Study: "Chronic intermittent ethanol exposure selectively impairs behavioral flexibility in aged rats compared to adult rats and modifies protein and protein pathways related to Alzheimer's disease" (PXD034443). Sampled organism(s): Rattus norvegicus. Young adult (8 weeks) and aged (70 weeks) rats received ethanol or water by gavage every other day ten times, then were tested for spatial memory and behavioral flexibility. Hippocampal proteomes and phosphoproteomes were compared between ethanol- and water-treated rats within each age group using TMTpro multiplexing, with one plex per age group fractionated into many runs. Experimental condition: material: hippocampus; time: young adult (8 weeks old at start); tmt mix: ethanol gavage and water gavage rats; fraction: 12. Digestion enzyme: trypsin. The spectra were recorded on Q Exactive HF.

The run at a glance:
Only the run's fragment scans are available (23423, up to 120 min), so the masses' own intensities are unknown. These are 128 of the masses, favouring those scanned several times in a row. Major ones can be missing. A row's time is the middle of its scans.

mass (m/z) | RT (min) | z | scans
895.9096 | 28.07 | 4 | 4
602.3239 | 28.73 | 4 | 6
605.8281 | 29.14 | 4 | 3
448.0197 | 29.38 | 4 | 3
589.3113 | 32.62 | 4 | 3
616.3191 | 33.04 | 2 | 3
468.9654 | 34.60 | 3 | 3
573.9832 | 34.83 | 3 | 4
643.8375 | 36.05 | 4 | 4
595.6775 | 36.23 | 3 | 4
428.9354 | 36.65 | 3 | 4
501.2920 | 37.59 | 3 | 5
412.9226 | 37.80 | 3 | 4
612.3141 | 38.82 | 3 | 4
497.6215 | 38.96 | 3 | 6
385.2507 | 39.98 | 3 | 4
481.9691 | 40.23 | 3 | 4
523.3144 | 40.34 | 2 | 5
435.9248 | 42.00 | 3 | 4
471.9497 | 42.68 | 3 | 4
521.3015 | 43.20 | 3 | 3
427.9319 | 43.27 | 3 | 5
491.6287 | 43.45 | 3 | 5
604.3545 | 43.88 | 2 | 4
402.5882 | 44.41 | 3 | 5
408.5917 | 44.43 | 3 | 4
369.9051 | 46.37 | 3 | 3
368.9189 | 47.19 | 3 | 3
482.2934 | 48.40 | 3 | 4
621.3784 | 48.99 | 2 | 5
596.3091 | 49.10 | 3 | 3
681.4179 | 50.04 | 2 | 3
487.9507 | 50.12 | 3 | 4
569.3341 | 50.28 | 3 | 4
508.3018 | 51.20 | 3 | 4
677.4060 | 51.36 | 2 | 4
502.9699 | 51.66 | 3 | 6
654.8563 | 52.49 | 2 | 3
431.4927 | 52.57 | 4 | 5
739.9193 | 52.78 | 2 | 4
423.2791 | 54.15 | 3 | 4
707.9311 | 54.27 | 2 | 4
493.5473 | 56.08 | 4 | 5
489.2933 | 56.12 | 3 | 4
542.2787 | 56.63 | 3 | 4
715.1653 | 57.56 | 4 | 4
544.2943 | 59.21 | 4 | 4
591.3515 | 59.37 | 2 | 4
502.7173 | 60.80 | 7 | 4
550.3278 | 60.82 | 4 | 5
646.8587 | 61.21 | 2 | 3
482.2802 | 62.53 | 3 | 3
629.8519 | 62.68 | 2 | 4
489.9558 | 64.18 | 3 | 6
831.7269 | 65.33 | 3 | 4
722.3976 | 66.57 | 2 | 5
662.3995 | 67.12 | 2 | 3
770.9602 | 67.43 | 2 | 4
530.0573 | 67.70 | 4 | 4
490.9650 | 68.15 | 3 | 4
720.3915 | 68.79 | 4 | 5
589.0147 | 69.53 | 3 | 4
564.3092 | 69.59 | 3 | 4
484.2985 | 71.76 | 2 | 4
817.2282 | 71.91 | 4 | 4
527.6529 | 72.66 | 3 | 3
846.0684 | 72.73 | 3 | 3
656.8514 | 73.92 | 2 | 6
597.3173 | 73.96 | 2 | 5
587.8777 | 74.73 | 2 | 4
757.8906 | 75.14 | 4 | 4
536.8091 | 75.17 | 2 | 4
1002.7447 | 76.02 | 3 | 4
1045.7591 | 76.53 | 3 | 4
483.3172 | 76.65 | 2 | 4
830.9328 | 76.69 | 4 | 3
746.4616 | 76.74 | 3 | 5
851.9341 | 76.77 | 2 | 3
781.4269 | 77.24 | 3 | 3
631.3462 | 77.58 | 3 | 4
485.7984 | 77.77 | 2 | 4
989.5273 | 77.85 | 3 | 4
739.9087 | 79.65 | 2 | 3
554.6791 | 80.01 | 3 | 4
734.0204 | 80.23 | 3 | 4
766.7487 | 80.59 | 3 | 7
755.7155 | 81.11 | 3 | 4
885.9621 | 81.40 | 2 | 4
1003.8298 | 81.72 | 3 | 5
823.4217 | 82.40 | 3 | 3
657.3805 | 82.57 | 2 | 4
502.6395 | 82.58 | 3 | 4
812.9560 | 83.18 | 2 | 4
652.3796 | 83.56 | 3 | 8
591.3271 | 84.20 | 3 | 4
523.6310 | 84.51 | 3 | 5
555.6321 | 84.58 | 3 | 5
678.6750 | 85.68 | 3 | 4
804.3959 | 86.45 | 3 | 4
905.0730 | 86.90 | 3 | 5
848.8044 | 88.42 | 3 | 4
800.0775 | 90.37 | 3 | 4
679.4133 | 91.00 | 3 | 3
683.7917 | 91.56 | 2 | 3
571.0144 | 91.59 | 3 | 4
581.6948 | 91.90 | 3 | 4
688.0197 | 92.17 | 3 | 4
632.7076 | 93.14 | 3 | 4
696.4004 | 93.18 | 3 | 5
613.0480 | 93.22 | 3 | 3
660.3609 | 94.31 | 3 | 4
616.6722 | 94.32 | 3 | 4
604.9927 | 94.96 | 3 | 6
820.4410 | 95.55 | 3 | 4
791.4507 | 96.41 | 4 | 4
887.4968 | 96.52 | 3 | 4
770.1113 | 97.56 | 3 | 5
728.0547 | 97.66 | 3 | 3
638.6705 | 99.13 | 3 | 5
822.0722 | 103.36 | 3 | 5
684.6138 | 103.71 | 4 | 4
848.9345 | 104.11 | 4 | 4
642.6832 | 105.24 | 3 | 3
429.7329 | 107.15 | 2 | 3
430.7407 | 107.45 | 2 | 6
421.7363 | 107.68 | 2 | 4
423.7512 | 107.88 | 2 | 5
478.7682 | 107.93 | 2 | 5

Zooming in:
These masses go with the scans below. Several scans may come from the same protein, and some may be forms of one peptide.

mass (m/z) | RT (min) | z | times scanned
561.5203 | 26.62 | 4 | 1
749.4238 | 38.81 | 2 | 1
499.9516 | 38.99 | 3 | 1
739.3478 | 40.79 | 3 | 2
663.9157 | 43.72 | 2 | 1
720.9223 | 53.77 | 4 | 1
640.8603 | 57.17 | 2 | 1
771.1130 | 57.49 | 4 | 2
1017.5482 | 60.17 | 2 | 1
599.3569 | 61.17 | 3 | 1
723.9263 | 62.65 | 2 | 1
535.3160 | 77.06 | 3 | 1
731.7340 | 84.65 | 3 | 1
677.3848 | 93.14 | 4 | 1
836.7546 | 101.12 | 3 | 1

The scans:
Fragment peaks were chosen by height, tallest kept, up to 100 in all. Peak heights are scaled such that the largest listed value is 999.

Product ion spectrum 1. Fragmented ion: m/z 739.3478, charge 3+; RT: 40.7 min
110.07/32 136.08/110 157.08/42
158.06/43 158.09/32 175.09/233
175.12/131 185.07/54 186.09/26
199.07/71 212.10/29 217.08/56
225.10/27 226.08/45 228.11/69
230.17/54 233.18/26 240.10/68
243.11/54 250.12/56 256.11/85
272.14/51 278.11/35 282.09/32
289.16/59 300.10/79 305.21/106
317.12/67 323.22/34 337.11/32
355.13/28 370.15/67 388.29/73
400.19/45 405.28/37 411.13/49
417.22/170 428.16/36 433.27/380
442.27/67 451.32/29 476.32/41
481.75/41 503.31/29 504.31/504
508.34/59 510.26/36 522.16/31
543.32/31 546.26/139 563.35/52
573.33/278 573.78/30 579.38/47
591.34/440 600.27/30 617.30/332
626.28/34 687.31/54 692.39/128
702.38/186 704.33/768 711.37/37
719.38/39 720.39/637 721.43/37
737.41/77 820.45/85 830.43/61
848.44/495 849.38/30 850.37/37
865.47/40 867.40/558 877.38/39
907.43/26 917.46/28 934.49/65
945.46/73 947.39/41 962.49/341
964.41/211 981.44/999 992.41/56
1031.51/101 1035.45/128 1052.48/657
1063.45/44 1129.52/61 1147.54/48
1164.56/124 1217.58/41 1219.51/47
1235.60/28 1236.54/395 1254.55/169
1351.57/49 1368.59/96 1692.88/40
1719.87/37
Peak annotations: 175.12 = y1; 289.16 = y2; 417.22 = y3; 546.26 = y4; 617.30 = y5; 704.33 = y6; 867.40 = y7; 981.44 = y8; 1052.48 = y9; 1254.55 = y10; 1368.59 = y11; 433.27 = b1; 504.31 = b2; 591.34 = b3; 720.39 = b4; 848.44 = b5; 962.49 = b6; 1164.56 = b7; 1235.60 = b8; 158.09 = y1-17; 272.14 = y2-17; 400.19 = y3-17; 600.27 = y5-17; 687.31 = y6-17; 849.38 = y7-18; 850.37 = y7-17; 964.41 = y8-17; 1035.45 = y9-17; 1236.54 = y10-18; 1351.57 = y11-17; 573.33 = b3-18; 702.38 = b4-18; 830.43 = b5-18; 945.46 = b6-17; 1147.54 = b7-17; 1217.58 = b8-18; 405.28 = a1; 476.32 = a2; 563.35 = a3; 692.39 = a4; 820.45 = a5; 934.49 = a6; 186.09 = int AN; 199.07 = int SE-18; 217.08 = int SE; 243.11 = int QN; 250.12 = int NY-28; 278.11 = int NY; 317.12 = int NW[Oxidation]; 136.08 = Y immonium; 305.21 = cleaved tag
Rank 1: [TMTpro]-QASEQNW[Oxidation]ANYSAEQNR, 90%

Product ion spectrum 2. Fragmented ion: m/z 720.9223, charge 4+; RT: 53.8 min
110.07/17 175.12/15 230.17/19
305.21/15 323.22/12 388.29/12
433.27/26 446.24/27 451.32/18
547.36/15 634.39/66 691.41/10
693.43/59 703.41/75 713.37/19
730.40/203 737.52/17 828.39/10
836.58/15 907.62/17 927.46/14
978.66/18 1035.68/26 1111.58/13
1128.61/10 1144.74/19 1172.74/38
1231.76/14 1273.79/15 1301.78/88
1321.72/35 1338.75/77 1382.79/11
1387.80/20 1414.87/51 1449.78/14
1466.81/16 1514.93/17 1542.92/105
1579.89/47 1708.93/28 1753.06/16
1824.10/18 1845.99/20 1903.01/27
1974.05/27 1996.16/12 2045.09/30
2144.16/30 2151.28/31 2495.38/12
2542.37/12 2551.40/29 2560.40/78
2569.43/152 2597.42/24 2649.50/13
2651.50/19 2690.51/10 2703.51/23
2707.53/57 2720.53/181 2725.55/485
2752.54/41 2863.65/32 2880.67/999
Peak annotations: 175.12 = y1; 446.24 = y4; 730.40 = y6; 1128.61 = y10; 1338.75 = y12; 1466.81 = y13; 1579.89 = y14; 1708.93 = y15; 1845.99 = y16; 1903.01 = y17; 1974.05 = y18; 2045.09 = y19; 2144.16 = y20; 737.52 = b1; 836.58 = b2; 907.62 = b3; 978.66 = b4; 1035.68 = b5; 1172.74 = b6; 1301.78 = b7; 1414.87 = b8; 1542.92 = b9; 1753.06 = b11; 1824.10 = b12; 2151.28 = b15; 713.37 = y6-17; 828.39 = y7-17; 927.46 = y8-17; 1111.58 = y10-17; 1321.72 = y12-17; 1449.78 = y13-17; 1144.74 = a6; 1273.79 = a7; 1514.93 = a9; 2880.67 = precursor; 110.07 = H immonium; 305.21 = cleaved tag
Rank 1: [TMTpro]-K[TMTpro]VAAGHELQPLAIVDQRPSSR, 99%

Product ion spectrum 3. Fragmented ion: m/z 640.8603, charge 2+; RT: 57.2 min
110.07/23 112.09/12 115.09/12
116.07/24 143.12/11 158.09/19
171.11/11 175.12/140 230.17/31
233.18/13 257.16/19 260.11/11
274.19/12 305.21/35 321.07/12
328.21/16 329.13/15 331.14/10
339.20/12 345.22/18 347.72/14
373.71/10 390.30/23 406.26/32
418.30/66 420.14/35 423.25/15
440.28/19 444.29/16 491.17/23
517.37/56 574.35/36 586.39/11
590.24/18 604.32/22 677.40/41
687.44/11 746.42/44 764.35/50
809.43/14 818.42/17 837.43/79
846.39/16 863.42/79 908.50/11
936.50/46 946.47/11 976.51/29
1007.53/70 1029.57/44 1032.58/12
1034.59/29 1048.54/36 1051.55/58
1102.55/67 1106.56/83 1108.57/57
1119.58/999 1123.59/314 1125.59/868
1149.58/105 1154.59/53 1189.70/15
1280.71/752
Peak annotations: 175.12 = y1; 274.19 = y2; 345.22 = y3; 444.29 = y4; 604.32 = y5; 764.35 = y6; 863.42 = y7; 418.30 = b1; 517.37 = b2; 677.40 = b3; 837.43 = b4; 936.50 = b5; 1007.53 = b6; 158.09 = y1-17; 257.16 = y2-17; 846.39 = y7-17; 390.30 = a1; 809.43 = a4; 908.50 = a5; 1280.71 = precursor; 112.09 = R-17 immonium; 305.21 = cleaved tag
Rank 1: [TMTpro]-LVC[Carbamidomethyl]C[Carbamidomethyl]VAVR, 99%

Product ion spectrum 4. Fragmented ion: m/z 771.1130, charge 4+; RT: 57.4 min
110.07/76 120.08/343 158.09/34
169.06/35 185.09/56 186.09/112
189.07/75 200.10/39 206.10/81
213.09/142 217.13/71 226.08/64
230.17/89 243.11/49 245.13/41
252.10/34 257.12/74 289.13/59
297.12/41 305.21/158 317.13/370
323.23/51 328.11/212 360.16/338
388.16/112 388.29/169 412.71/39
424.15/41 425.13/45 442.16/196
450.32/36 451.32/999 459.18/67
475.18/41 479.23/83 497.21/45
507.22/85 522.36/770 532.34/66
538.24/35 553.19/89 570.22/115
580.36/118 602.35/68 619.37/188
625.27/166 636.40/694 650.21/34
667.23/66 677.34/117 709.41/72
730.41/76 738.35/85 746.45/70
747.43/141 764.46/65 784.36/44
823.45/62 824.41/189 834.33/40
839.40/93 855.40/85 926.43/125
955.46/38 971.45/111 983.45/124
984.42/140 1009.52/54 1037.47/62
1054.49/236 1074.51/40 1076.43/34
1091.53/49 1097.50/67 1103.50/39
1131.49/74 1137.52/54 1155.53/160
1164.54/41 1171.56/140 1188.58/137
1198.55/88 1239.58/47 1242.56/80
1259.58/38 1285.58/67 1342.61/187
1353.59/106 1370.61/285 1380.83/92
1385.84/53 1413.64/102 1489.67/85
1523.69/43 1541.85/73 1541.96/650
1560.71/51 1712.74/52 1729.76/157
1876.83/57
Peak annotations: 451.32 = y1; 522.36 = y2; 636.40 = y3; 764.46 = y4; 738.35 = y25^4+; 189.07 = b2; 317.13 = b3; 388.16 = b4; 1242.56 = b13; 1370.61 = b14; 1729.76 = b17; 1876.83 = b18; 619.37 = y3-17; 746.45 = y4-18; 747.43 = y4-17; 1091.53 = y7-17; 1188.58 = y8-17; 1353.59 = b14-17; 1712.74 = b17-17; 289.13 = a3; 257.12 = int GQA; 328.11 = int PDD; 360.16 = int PFD; 442.16 = int PDDN; 475.18 = int DFPD; 507.22 = int PFDF; 570.22 = int PDDNQ; 110.07 = H immonium; 120.08 = F immonium; 305.21 = cleaved tag
Rank 1: MGQAGSTISNSHAQPFDFPDDNQNAK[TMTpro], 90%

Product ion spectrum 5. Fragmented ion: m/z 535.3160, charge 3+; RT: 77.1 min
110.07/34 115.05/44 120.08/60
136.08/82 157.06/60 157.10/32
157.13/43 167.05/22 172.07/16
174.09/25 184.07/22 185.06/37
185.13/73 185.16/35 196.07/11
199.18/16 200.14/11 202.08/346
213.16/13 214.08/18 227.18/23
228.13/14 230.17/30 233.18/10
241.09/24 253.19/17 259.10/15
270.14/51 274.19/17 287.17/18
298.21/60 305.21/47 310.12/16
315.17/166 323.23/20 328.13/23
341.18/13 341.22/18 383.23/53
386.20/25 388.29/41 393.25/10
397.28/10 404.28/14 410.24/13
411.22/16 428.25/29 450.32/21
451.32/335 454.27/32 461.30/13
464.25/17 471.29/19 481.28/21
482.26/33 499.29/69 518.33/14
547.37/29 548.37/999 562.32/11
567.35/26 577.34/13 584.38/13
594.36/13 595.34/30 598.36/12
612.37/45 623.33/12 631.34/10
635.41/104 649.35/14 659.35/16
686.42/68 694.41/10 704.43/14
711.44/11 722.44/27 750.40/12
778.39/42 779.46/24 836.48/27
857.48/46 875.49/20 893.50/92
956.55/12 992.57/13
Peak annotations: 451.32 = y1; 548.37 = y2; 635.41 = y3; 722.44 = y4; 779.46 = y5; 836.48 = y6; 893.50 = y7; 992.57 = y8; 202.08 = b2; 315.17 = b3; 428.25 = b4; 499.29 = b5; 612.37 = b6; 711.44 = b7; 704.43 = y4-18; 875.49 = y7-18; 184.07 = b2-18; 185.06 = b2-17; 410.24 = b4-18; 411.22 = b4-17; 481.28 = b5-18; 482.26 = b5-17; 594.36 = b6-18; 595.34 = b6-17; 694.41 = b7-17; 174.09 = a2; 287.17 = a3; 471.29 = a5; 584.38 = a6; 115.05 = int GG; 157.10 = int VG; 157.13 = int LA-28; 172.07 = int GGG; 185.13 = int LA; 185.16 = int LV-28; 199.18 = int LL-28; 200.14 = int NL-28; 213.16 = int LV; 227.18 = int LL; 228.13 = int NL; 259.10 = int GGGS; 298.21 = int LLA; 341.22 = int NLL; 397.28 = int LALV; 305.21 = cleaved tag
Rank 1: SNLLALVGGGSSPK[TMTpro], 99%

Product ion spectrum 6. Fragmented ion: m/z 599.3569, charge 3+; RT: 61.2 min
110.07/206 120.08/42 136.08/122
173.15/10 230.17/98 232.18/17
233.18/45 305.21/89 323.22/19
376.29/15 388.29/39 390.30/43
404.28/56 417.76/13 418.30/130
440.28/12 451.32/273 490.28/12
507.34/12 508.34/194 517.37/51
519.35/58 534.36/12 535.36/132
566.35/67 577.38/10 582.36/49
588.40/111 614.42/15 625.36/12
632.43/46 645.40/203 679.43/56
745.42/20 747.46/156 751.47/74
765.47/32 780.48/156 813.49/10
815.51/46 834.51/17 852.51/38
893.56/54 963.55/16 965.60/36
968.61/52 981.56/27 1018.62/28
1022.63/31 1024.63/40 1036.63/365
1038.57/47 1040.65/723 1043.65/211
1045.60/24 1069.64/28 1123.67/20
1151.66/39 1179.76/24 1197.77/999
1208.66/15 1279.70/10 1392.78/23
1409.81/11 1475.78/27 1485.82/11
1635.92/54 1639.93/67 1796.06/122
Peak annotations: 451.32 = y1; 508.34 = y2; 645.40 = y3; 815.51 = y5; 1045.60 = y7; 1208.66 = y8; 1279.70 = y9; 1392.78 = y10; 404.28 = b1; 517.37 = b2; 588.40 = b3; 751.47 = b4; 852.51 = b5; 981.56 = b6; 1038.57 = b7; 1151.66 = b8; 834.51 = b5-18; 963.55 = b6-18; 376.29 = a1; 1123.67 = a8; 1796.06 = precursor; 110.07 = H immonium; 136.08 = Y immonium; 305.21 = cleaved tag
Rank 1: [TMTpro]-VLAYTEGLHGK[TMTpro], 99%

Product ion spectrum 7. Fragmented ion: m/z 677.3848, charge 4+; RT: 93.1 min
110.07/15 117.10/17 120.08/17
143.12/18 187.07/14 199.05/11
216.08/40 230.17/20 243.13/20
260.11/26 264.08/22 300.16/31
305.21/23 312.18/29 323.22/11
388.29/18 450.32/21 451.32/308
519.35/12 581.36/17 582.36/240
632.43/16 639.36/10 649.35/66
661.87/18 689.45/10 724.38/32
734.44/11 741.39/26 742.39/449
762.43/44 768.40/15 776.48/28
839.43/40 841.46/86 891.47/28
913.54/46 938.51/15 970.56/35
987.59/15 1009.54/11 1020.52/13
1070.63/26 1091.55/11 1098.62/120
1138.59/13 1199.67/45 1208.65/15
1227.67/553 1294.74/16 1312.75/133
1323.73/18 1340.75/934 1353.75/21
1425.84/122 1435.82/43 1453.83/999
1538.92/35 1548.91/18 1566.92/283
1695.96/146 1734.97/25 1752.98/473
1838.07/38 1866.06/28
Peak annotations: 451.32 = y1; 582.36 = y2; 742.39 = y3; 841.46 = y4; 1009.54 = y15^2+; 519.35 = b2; 632.43 = b3; 689.45 = b4; 776.48 = b5; 913.54 = b6; 970.56 = b7; 1098.62 = b8; 1227.67 = b9; 1340.75 = b10; 1453.83 = b11; 1566.92 = b12; 1695.96 = b13; 1752.98 = b14; 1866.06 = b15; 724.38 = y3-18; 1323.73 = b10-17; 661.87 = b10-18^2+; 1435.82 = b11-18; 1548.91 = b12-18; 1734.97 = b14-18; 1070.63 = a8; 1199.67 = a9; 1312.75 = a10; 1425.84 = a11; 1538.92 = a12; 1838.07 = a15; 187.07 = int EG; 243.13 = int EL; 260.11 = int VC[Carbamidomethyl]; 300.16 = int IEG; 110.07 = H immonium; 305.21 = cleaved tag
Rank 1: [TMTpro]-TLLGSHGQELLIEGLVC[Carbamidomethyl]MK[TMTpro], 99%

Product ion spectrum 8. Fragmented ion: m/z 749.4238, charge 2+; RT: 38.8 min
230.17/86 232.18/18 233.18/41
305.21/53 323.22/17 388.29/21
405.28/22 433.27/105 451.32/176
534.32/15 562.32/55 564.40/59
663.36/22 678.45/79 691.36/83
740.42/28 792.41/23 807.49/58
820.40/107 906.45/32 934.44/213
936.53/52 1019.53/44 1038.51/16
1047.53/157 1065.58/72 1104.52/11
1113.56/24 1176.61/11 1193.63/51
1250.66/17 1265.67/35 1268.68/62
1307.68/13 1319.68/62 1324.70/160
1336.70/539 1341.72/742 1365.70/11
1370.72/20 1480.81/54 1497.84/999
Peak annotations: 451.32 = y1; 564.40 = y2; 678.45 = y3; 807.49 = y4; 936.53 = y5; 1065.58 = y6; 433.27 = b1; 562.32 = b2; 691.36 = b3; 820.40 = b4; 934.44 = b5; 1047.53 = b6; 405.28 = a1; 534.32 = a2; 663.36 = a3; 792.41 = a4; 906.45 = a5; 1019.53 = a6; 740.42 = precursor-18^2+; 1497.84 = precursor; 305.21 = cleaved tag
Rank 1: [TMTpro]-QEEENIK[TMTpro], 99%

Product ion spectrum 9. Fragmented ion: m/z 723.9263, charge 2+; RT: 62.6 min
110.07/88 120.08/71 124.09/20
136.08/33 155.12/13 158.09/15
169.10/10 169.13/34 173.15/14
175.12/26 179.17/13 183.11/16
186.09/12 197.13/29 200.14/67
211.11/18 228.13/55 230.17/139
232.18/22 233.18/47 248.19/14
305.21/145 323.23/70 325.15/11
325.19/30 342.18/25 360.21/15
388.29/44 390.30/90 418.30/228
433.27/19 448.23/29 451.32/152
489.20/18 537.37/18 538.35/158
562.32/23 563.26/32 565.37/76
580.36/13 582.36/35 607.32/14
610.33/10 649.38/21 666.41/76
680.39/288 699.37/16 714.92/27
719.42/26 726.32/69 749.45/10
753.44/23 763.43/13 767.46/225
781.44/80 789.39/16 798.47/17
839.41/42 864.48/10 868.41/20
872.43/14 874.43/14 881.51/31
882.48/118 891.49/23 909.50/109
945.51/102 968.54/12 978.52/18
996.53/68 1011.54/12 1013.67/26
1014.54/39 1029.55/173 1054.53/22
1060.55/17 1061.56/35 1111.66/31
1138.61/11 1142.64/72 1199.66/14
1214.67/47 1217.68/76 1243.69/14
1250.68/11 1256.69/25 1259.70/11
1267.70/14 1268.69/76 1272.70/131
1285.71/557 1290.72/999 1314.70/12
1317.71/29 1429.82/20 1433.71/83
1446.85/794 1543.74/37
Peak annotations: 451.32 = y1; 538.35 = y2; 666.41 = y3; 767.46 = y4; 882.48 = y5; 1029.55 = y6; 418.30 = b1; 565.37 = b2; 680.39 = b3; 781.44 = b4; 909.50 = b5; 996.53 = b6; 649.38 = y3-17; 749.45 = y4-18; 864.48 = y5-18; 1011.54 = y6-18; 763.43 = b4-18; 891.49 = b5-18; 978.52 = b6-18; 390.30 = a1; 537.37 = a2; 753.44 = a4; 881.51 = a5; 968.54 = a6; 714.92 = precursor-18^2+; 1446.85 = precursor; 120.08 = F immonium; 305.21 = cleaved tag
Rank 1: [TMTpro]-LFDTQSK[TMTpro], 99%

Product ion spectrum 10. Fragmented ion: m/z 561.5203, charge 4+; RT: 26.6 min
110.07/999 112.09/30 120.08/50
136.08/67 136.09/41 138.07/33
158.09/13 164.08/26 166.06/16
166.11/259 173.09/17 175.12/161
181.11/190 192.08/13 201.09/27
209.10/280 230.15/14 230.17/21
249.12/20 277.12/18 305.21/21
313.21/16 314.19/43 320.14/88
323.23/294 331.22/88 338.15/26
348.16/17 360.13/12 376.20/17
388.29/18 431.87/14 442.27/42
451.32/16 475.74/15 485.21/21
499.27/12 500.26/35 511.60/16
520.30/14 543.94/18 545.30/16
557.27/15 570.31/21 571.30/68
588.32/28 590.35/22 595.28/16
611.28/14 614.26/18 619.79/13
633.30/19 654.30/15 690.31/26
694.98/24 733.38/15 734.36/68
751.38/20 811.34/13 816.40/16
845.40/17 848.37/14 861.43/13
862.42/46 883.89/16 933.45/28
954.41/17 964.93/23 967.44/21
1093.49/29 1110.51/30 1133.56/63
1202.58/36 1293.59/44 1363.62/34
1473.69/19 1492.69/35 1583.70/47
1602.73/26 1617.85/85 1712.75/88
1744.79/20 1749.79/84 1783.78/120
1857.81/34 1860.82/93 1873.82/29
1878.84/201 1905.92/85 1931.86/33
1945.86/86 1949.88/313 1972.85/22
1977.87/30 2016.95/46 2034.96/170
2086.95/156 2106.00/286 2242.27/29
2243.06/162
Peak annotations: 175.12 = y1; 331.22 = y2; 166.11 = y2^2+; 588.32 = y5; 751.38 = y6; 376.20 = y6^2+; 475.74 = y8^2+; 1110.51 = y9; 619.79 = y10^2+; 442.27 = b1; 1133.56 = b7; 1293.59 = b8; 1492.69 = b10; 158.09 = y1-17; 313.21 = y2-18; 314.19 = y2-17; 499.27 = y4-18; 500.26 = y4-17; 570.31 = y5-18; 571.30 = y5-17; 733.38 = y6-18; 734.36 = y6-17; 861.43 = y7-18; 862.42 = y7-17; 933.45 = y8-17; 1093.49 = y9-17; 611.28 = y10-17^2+; 654.30 = y11-18^2+; 1583.70 = y13-18; 1712.75 = y14-18; 1783.78 = y15-18; 557.27 = precursor-17^4+; 2243.06 = precursor; 173.09 = int AE-28; 201.09 = int AE; 249.12 = int EF-28; 277.12 = int EF; 348.16 = int AEF; 360.13 = int QC[Carbamidomethyl]A; 110.07 = H immonium; 112.09 = R-17 immonium; 120.08 = F immonium; 136.08 = Y immonium; 305.21 = cleaved tag
Rank 1: [TMTpro]-HAEFESQC[Carbamidomethyl]AQYAADRR, 99%

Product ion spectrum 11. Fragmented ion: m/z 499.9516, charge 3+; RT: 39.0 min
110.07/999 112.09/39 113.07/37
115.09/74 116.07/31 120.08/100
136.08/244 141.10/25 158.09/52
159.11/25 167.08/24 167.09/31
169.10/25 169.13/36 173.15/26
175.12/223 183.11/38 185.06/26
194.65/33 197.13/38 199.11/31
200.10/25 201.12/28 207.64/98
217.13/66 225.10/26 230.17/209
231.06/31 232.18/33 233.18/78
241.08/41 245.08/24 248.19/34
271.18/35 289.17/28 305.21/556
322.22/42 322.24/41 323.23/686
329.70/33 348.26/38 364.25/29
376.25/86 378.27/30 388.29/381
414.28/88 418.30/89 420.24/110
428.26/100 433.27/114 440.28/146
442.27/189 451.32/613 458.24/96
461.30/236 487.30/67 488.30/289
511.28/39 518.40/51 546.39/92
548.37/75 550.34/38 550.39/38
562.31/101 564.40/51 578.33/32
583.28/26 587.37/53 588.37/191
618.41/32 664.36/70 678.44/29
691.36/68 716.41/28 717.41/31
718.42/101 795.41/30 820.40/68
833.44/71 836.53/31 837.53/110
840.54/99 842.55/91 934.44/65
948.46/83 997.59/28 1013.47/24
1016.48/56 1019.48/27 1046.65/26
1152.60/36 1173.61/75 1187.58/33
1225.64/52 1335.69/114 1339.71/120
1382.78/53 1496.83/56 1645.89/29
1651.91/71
The same neutral mass as scan 8, at another charge and at about the same time. The peaks in common include that scan's b1, b2, b3, b4, b5, y1, y2 and y3.
Peak annotations: 451.32 = y1; 564.40 = y2; 678.44 = y3; 433.27 = b1; 562.31 = b2; 691.36 = b3; 820.40 = b4; 934.44 = b5; 546.39 = y2-18; 305.21 = cleaved tag
Rank 1: [TMTpro]-QEEENIK[TMTpro], 90%

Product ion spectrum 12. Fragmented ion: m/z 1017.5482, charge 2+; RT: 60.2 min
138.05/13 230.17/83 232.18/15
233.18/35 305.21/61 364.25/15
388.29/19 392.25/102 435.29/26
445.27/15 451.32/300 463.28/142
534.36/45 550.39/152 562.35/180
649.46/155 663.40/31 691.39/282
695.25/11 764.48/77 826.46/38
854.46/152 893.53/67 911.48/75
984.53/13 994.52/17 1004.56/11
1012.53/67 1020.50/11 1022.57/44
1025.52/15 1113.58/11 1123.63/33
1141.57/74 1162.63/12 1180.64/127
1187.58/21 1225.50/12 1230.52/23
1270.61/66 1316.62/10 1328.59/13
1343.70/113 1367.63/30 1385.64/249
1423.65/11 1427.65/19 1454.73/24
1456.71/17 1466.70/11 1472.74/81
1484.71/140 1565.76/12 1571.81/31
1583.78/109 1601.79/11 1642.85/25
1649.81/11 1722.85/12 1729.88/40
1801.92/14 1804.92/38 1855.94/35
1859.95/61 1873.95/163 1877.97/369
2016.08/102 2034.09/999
Peak annotations: 451.32 = y1; 550.39 = y2; 649.46 = y3; 764.48 = y4; 893.53 = y5; 1022.57 = y6; 1180.64 = y8; 1343.70 = y9; 1472.74 = y10; 1571.81 = y11; 1642.85 = y12; 392.25 = b1; 463.28 = b2; 562.35 = b3; 691.39 = b4; 854.46 = b5; 911.48 = b6; 1012.53 = b7; 1141.57 = b8; 1270.61 = b9; 1385.64 = b10; 1484.71 = b11; 1583.78 = b12; 1004.56 = y6-18; 1162.63 = y8-18; 1454.73 = y10-18; 445.27 = b2-18; 994.52 = b7-18; 1367.63 = b10-18; 1466.70 = b11-18; 1565.76 = b12-18; 364.25 = a1; 435.29 = a2; 534.36 = a3; 663.40 = a4; 826.46 = a5; 984.53 = a7; 1113.58 = a8; 1456.71 = a11; 2034.09 = precursor; 305.21 = cleaved tag
Rank 1: [TMTpro]-SAVEYGTEEDVVK[TMTpro], 99%

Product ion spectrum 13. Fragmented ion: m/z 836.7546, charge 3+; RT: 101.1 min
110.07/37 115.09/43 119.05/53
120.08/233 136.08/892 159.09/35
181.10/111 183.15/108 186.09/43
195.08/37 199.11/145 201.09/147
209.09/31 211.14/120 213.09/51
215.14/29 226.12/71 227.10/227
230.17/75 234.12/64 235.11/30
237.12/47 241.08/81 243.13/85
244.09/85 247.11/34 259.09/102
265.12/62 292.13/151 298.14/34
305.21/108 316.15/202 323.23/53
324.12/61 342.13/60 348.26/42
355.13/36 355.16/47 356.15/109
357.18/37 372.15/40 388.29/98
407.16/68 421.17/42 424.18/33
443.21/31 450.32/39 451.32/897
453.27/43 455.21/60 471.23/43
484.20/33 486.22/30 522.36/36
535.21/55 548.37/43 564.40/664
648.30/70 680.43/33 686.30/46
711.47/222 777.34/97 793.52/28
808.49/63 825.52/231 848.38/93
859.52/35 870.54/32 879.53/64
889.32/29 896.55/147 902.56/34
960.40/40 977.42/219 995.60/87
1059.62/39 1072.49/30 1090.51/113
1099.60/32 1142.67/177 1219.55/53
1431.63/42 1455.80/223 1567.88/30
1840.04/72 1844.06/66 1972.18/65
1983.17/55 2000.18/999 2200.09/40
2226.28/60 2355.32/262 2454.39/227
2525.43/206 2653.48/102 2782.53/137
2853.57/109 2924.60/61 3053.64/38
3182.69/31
Peak annotations: 451.32 = y1; 564.40 = y2; 711.47 = y3; 825.52 = y4; 896.55 = y5; 1059.62 = y6; 292.13 = b2; 407.16 = b3; 535.21 = b4; 648.30 = b5; 777.34 = b6; 848.38 = b7; 977.42 = b8; 1090.51 = b9; 1219.55 = b10; 808.49 = y4-17; 879.53 = y5-17; 2200.09 = y16-17; 960.40 = b8-17; 1072.49 = b9-18; 1431.63 = b12-18; 186.09 = int AN; 201.09 = int EA; 215.14 = int LE-28; 235.11 = int YA; 237.12 = int TY-28; 241.08 = int EE-18; 243.13 = int LE; 244.09 = int QD; 247.11 = int TY-18; 259.09 = int EE; 265.12 = int TY; 357.18 = int DQL; 372.15 = int QDQ; 443.21 = int LEAE; 486.22 = int DQLE; 120.08 = F immonium; 136.08 = Y immonium; 305.21 = cleaved tag
Rank 1: YQDQLEAEIEETYANFIK[TMTpro], 99%

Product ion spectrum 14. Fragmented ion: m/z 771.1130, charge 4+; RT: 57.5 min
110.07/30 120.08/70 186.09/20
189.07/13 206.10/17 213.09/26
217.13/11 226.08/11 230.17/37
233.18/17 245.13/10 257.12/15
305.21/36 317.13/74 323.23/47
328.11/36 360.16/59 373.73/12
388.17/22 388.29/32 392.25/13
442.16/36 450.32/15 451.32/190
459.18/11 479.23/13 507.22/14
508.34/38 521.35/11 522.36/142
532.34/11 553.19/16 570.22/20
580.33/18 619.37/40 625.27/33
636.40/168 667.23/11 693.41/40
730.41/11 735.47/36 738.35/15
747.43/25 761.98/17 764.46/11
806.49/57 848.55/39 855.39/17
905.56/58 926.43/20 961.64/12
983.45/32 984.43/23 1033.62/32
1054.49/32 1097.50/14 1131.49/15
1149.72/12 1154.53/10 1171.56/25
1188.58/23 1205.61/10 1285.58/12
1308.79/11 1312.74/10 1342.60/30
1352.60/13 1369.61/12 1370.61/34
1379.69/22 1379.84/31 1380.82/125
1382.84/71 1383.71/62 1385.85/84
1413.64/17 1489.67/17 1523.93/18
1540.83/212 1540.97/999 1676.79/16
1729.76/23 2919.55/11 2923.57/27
Same precursor as scan 4 and at about the same time. Recurring here: that scan's b4, b14, b17, y1, y2, y3, y4 and y25^4+.
Peak annotations: 451.32 = y1; 522.36 = y2; 636.40 = y3; 764.46 = y4; 1205.61 = y8; 738.35 = y25^4+; 189.07 = b2; 317.13 = b3; 388.17 = b4; 1370.61 = b14; 1729.76 = b17; 619.37 = y3-17; 747.43 = y4-17; 1188.58 = y8-17; 1352.60 = b14-18; 257.12 = int GQA; 328.11 = int PDD; 360.16 = int PFD; 442.16 = int PDDN; 507.22 = int PFDF; 570.22 = int PDDNQ; 110.07 = H immonium; 120.08 = F immonium; 305.21 = cleaved tag
Rank 1: MGQAGSTISNSHAQPFDFPDDNQNAK[TMTpro], 90%

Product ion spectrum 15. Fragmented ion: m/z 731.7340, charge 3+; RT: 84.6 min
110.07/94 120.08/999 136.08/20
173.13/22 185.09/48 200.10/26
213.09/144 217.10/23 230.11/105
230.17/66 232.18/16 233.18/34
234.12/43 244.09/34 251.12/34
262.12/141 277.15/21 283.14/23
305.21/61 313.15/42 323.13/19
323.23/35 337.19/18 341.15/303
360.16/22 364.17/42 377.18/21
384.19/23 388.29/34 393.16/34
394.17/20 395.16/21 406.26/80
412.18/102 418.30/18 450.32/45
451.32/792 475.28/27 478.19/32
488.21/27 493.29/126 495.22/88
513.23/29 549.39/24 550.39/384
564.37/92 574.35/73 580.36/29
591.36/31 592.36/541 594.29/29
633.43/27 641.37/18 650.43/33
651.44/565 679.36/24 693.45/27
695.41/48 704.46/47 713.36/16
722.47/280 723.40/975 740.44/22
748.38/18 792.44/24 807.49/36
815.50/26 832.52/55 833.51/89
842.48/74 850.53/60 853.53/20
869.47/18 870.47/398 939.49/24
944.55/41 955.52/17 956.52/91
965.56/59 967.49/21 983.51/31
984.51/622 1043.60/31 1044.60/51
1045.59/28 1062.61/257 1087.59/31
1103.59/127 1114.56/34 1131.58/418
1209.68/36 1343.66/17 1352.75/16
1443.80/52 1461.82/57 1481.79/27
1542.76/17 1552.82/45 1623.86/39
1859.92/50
Peak annotations: 451.32 = y1; 550.39 = y2; 651.44 = y3; 722.47 = y4; 850.53 = y5; 965.56 = y6; 1062.61 = y7; 1209.68 = y8; 406.26 = b1; 493.29 = b2; 592.36 = b3; 723.40 = b4; 870.47 = b5; 984.51 = b6; 1131.58 = b7; 1343.66 = b9; 1542.76 = b11; 633.43 = y3-18; 704.46 = y4-18; 832.52 = y5-18; 833.51 = y5-17; 1044.60 = y7-18; 1045.59 = y7-17; 475.28 = b2-18; 574.35 = b3-18; 967.49 = b6-17; 1114.56 = b7-17; 564.37 = a3; 695.41 = a4; 842.48 = a5; 956.52 = a6; 1103.59 = a7; 185.09 = int PD-28; 200.10 = int QA; 213.09 = int PD; 234.12 = int FN-28; 244.09 = int DQ; 262.12 = int FN; 341.15 = int PDQ; 360.16 = int FPD; 393.16 = int MFN; 412.18 = int PDQA; 488.21 = int FPDQ; 513.23 = int PDQAT; 120.08 = F immonium; 305.21 = cleaved tag
Rank 1: [TMTpro]-TSVMFNFPDQATVK[TMTpro], 99%

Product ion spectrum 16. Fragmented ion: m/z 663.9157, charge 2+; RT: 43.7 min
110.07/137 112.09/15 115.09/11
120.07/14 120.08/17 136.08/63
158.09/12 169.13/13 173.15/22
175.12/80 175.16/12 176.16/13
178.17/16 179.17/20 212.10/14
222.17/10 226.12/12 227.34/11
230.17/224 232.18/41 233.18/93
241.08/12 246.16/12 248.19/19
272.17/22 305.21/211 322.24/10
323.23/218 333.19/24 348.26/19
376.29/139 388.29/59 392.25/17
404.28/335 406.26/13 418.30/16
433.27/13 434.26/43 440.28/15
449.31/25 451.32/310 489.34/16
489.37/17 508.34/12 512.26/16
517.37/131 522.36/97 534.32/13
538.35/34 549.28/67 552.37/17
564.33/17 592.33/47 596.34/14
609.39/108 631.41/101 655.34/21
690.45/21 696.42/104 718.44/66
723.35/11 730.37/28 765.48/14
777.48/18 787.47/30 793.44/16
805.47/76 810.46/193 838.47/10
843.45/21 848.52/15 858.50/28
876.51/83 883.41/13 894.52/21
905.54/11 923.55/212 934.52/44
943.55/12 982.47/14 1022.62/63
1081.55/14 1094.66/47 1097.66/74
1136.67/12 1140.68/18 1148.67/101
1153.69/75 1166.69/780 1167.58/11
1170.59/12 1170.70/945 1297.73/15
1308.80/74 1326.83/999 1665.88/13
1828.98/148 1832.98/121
Peak annotations: 451.32 = y1; 522.36 = y2; 609.39 = y3; 696.42 = y4; 810.46 = y5; 923.55 = y6; 404.28 = b1; 517.37 = b2; 631.41 = b3; 718.44 = b4; 805.47 = b5; 876.51 = b6; 793.44 = y5-17; 905.54 = y6-18; 787.47 = b5-18; 858.50 = b6-18; 376.29 = a1; 489.37 = a2; 690.45 = a4; 777.48 = a5; 848.52 = a6; 1326.83 = precursor; 305.21 = cleaved tag
Rank 1: [TMTpro]-VINSSAK[TMTpro], 99%

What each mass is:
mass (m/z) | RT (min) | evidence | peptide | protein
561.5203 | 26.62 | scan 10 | [TMTpro]-HAEFESQC[Carbamidomethyl]AQYAADRR | Nbea
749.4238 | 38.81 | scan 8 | [TMTpro]-QEEENIK[TMTpro] | Nbea
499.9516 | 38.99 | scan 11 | [TMTpro]-QEEENIK[TMTpro] | Nbea
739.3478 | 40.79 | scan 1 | [TMTpro]-QASEQNW[Oxidation]ANYSAEQNR | Gja1
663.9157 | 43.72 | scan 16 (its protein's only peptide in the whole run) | [TMTpro]-VINSSAK[TMTpro] | Gabpa (rests on one peptide)
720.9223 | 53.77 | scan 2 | [TMTpro]-K[TMTpro]VAAGHELQPLAIVDQRPSSR | Gja1
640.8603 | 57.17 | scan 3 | [TMTpro]-LVC[Carbamidomethyl]C[Carbamidomethyl]VAVR | Nbea
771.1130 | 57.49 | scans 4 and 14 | MGQAGSTISNSHAQPFDFPDDNQNAK[TMTpro] | Gja1
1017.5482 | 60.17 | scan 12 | [TMTpro]-SAVEYGTEEDVVK[TMTpro] | Nbea
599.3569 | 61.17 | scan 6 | [TMTpro]-VLAYTEGLHGK[TMTpro] | Nbea
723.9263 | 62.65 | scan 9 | [TMTpro]-LFDTQSK[TMTpro] | Wdr45
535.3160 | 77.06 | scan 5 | SNLLALVGGGSSPK[TMTpro] | Wdr45
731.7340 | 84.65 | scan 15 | [TMTpro]-TSVMFNFPDQATVK[TMTpro] | Nbea
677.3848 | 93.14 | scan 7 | [TMTpro]-TLLGSHGQELLIEGLVC[Carbamidomethyl]MK[TMTpro] | Nbea
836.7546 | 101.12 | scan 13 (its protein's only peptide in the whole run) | YQDQLEAEIEETYANFIK[TMTpro] | Atl2 (rests on one peptide)

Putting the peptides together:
- Scans 1, 2, 4 and 14: 3 peptides of Gap junction alpha-1 protein (Gja1, P08050). These scans cover residues 304-366 of its 382 residues.
- Scans 3, 6, 7, 8, 10, 11, 12 and 15: 7 peptides of Neurobeachin (Nbea, A0A8I6AP41). These scans cover residues 960-966, 1463-1470, 1902-1920, 1989-2004, 2086-2098, 2185-2195 and 2224-2237 of its 2956 residues.
- Scans 5 and 9: 2 peptides of WD repeat domain phosphoinositide-interacting protein 4 (Wdr45, A6KP86). These scans cover residues 60-73 and 235-241 of its 376 residues.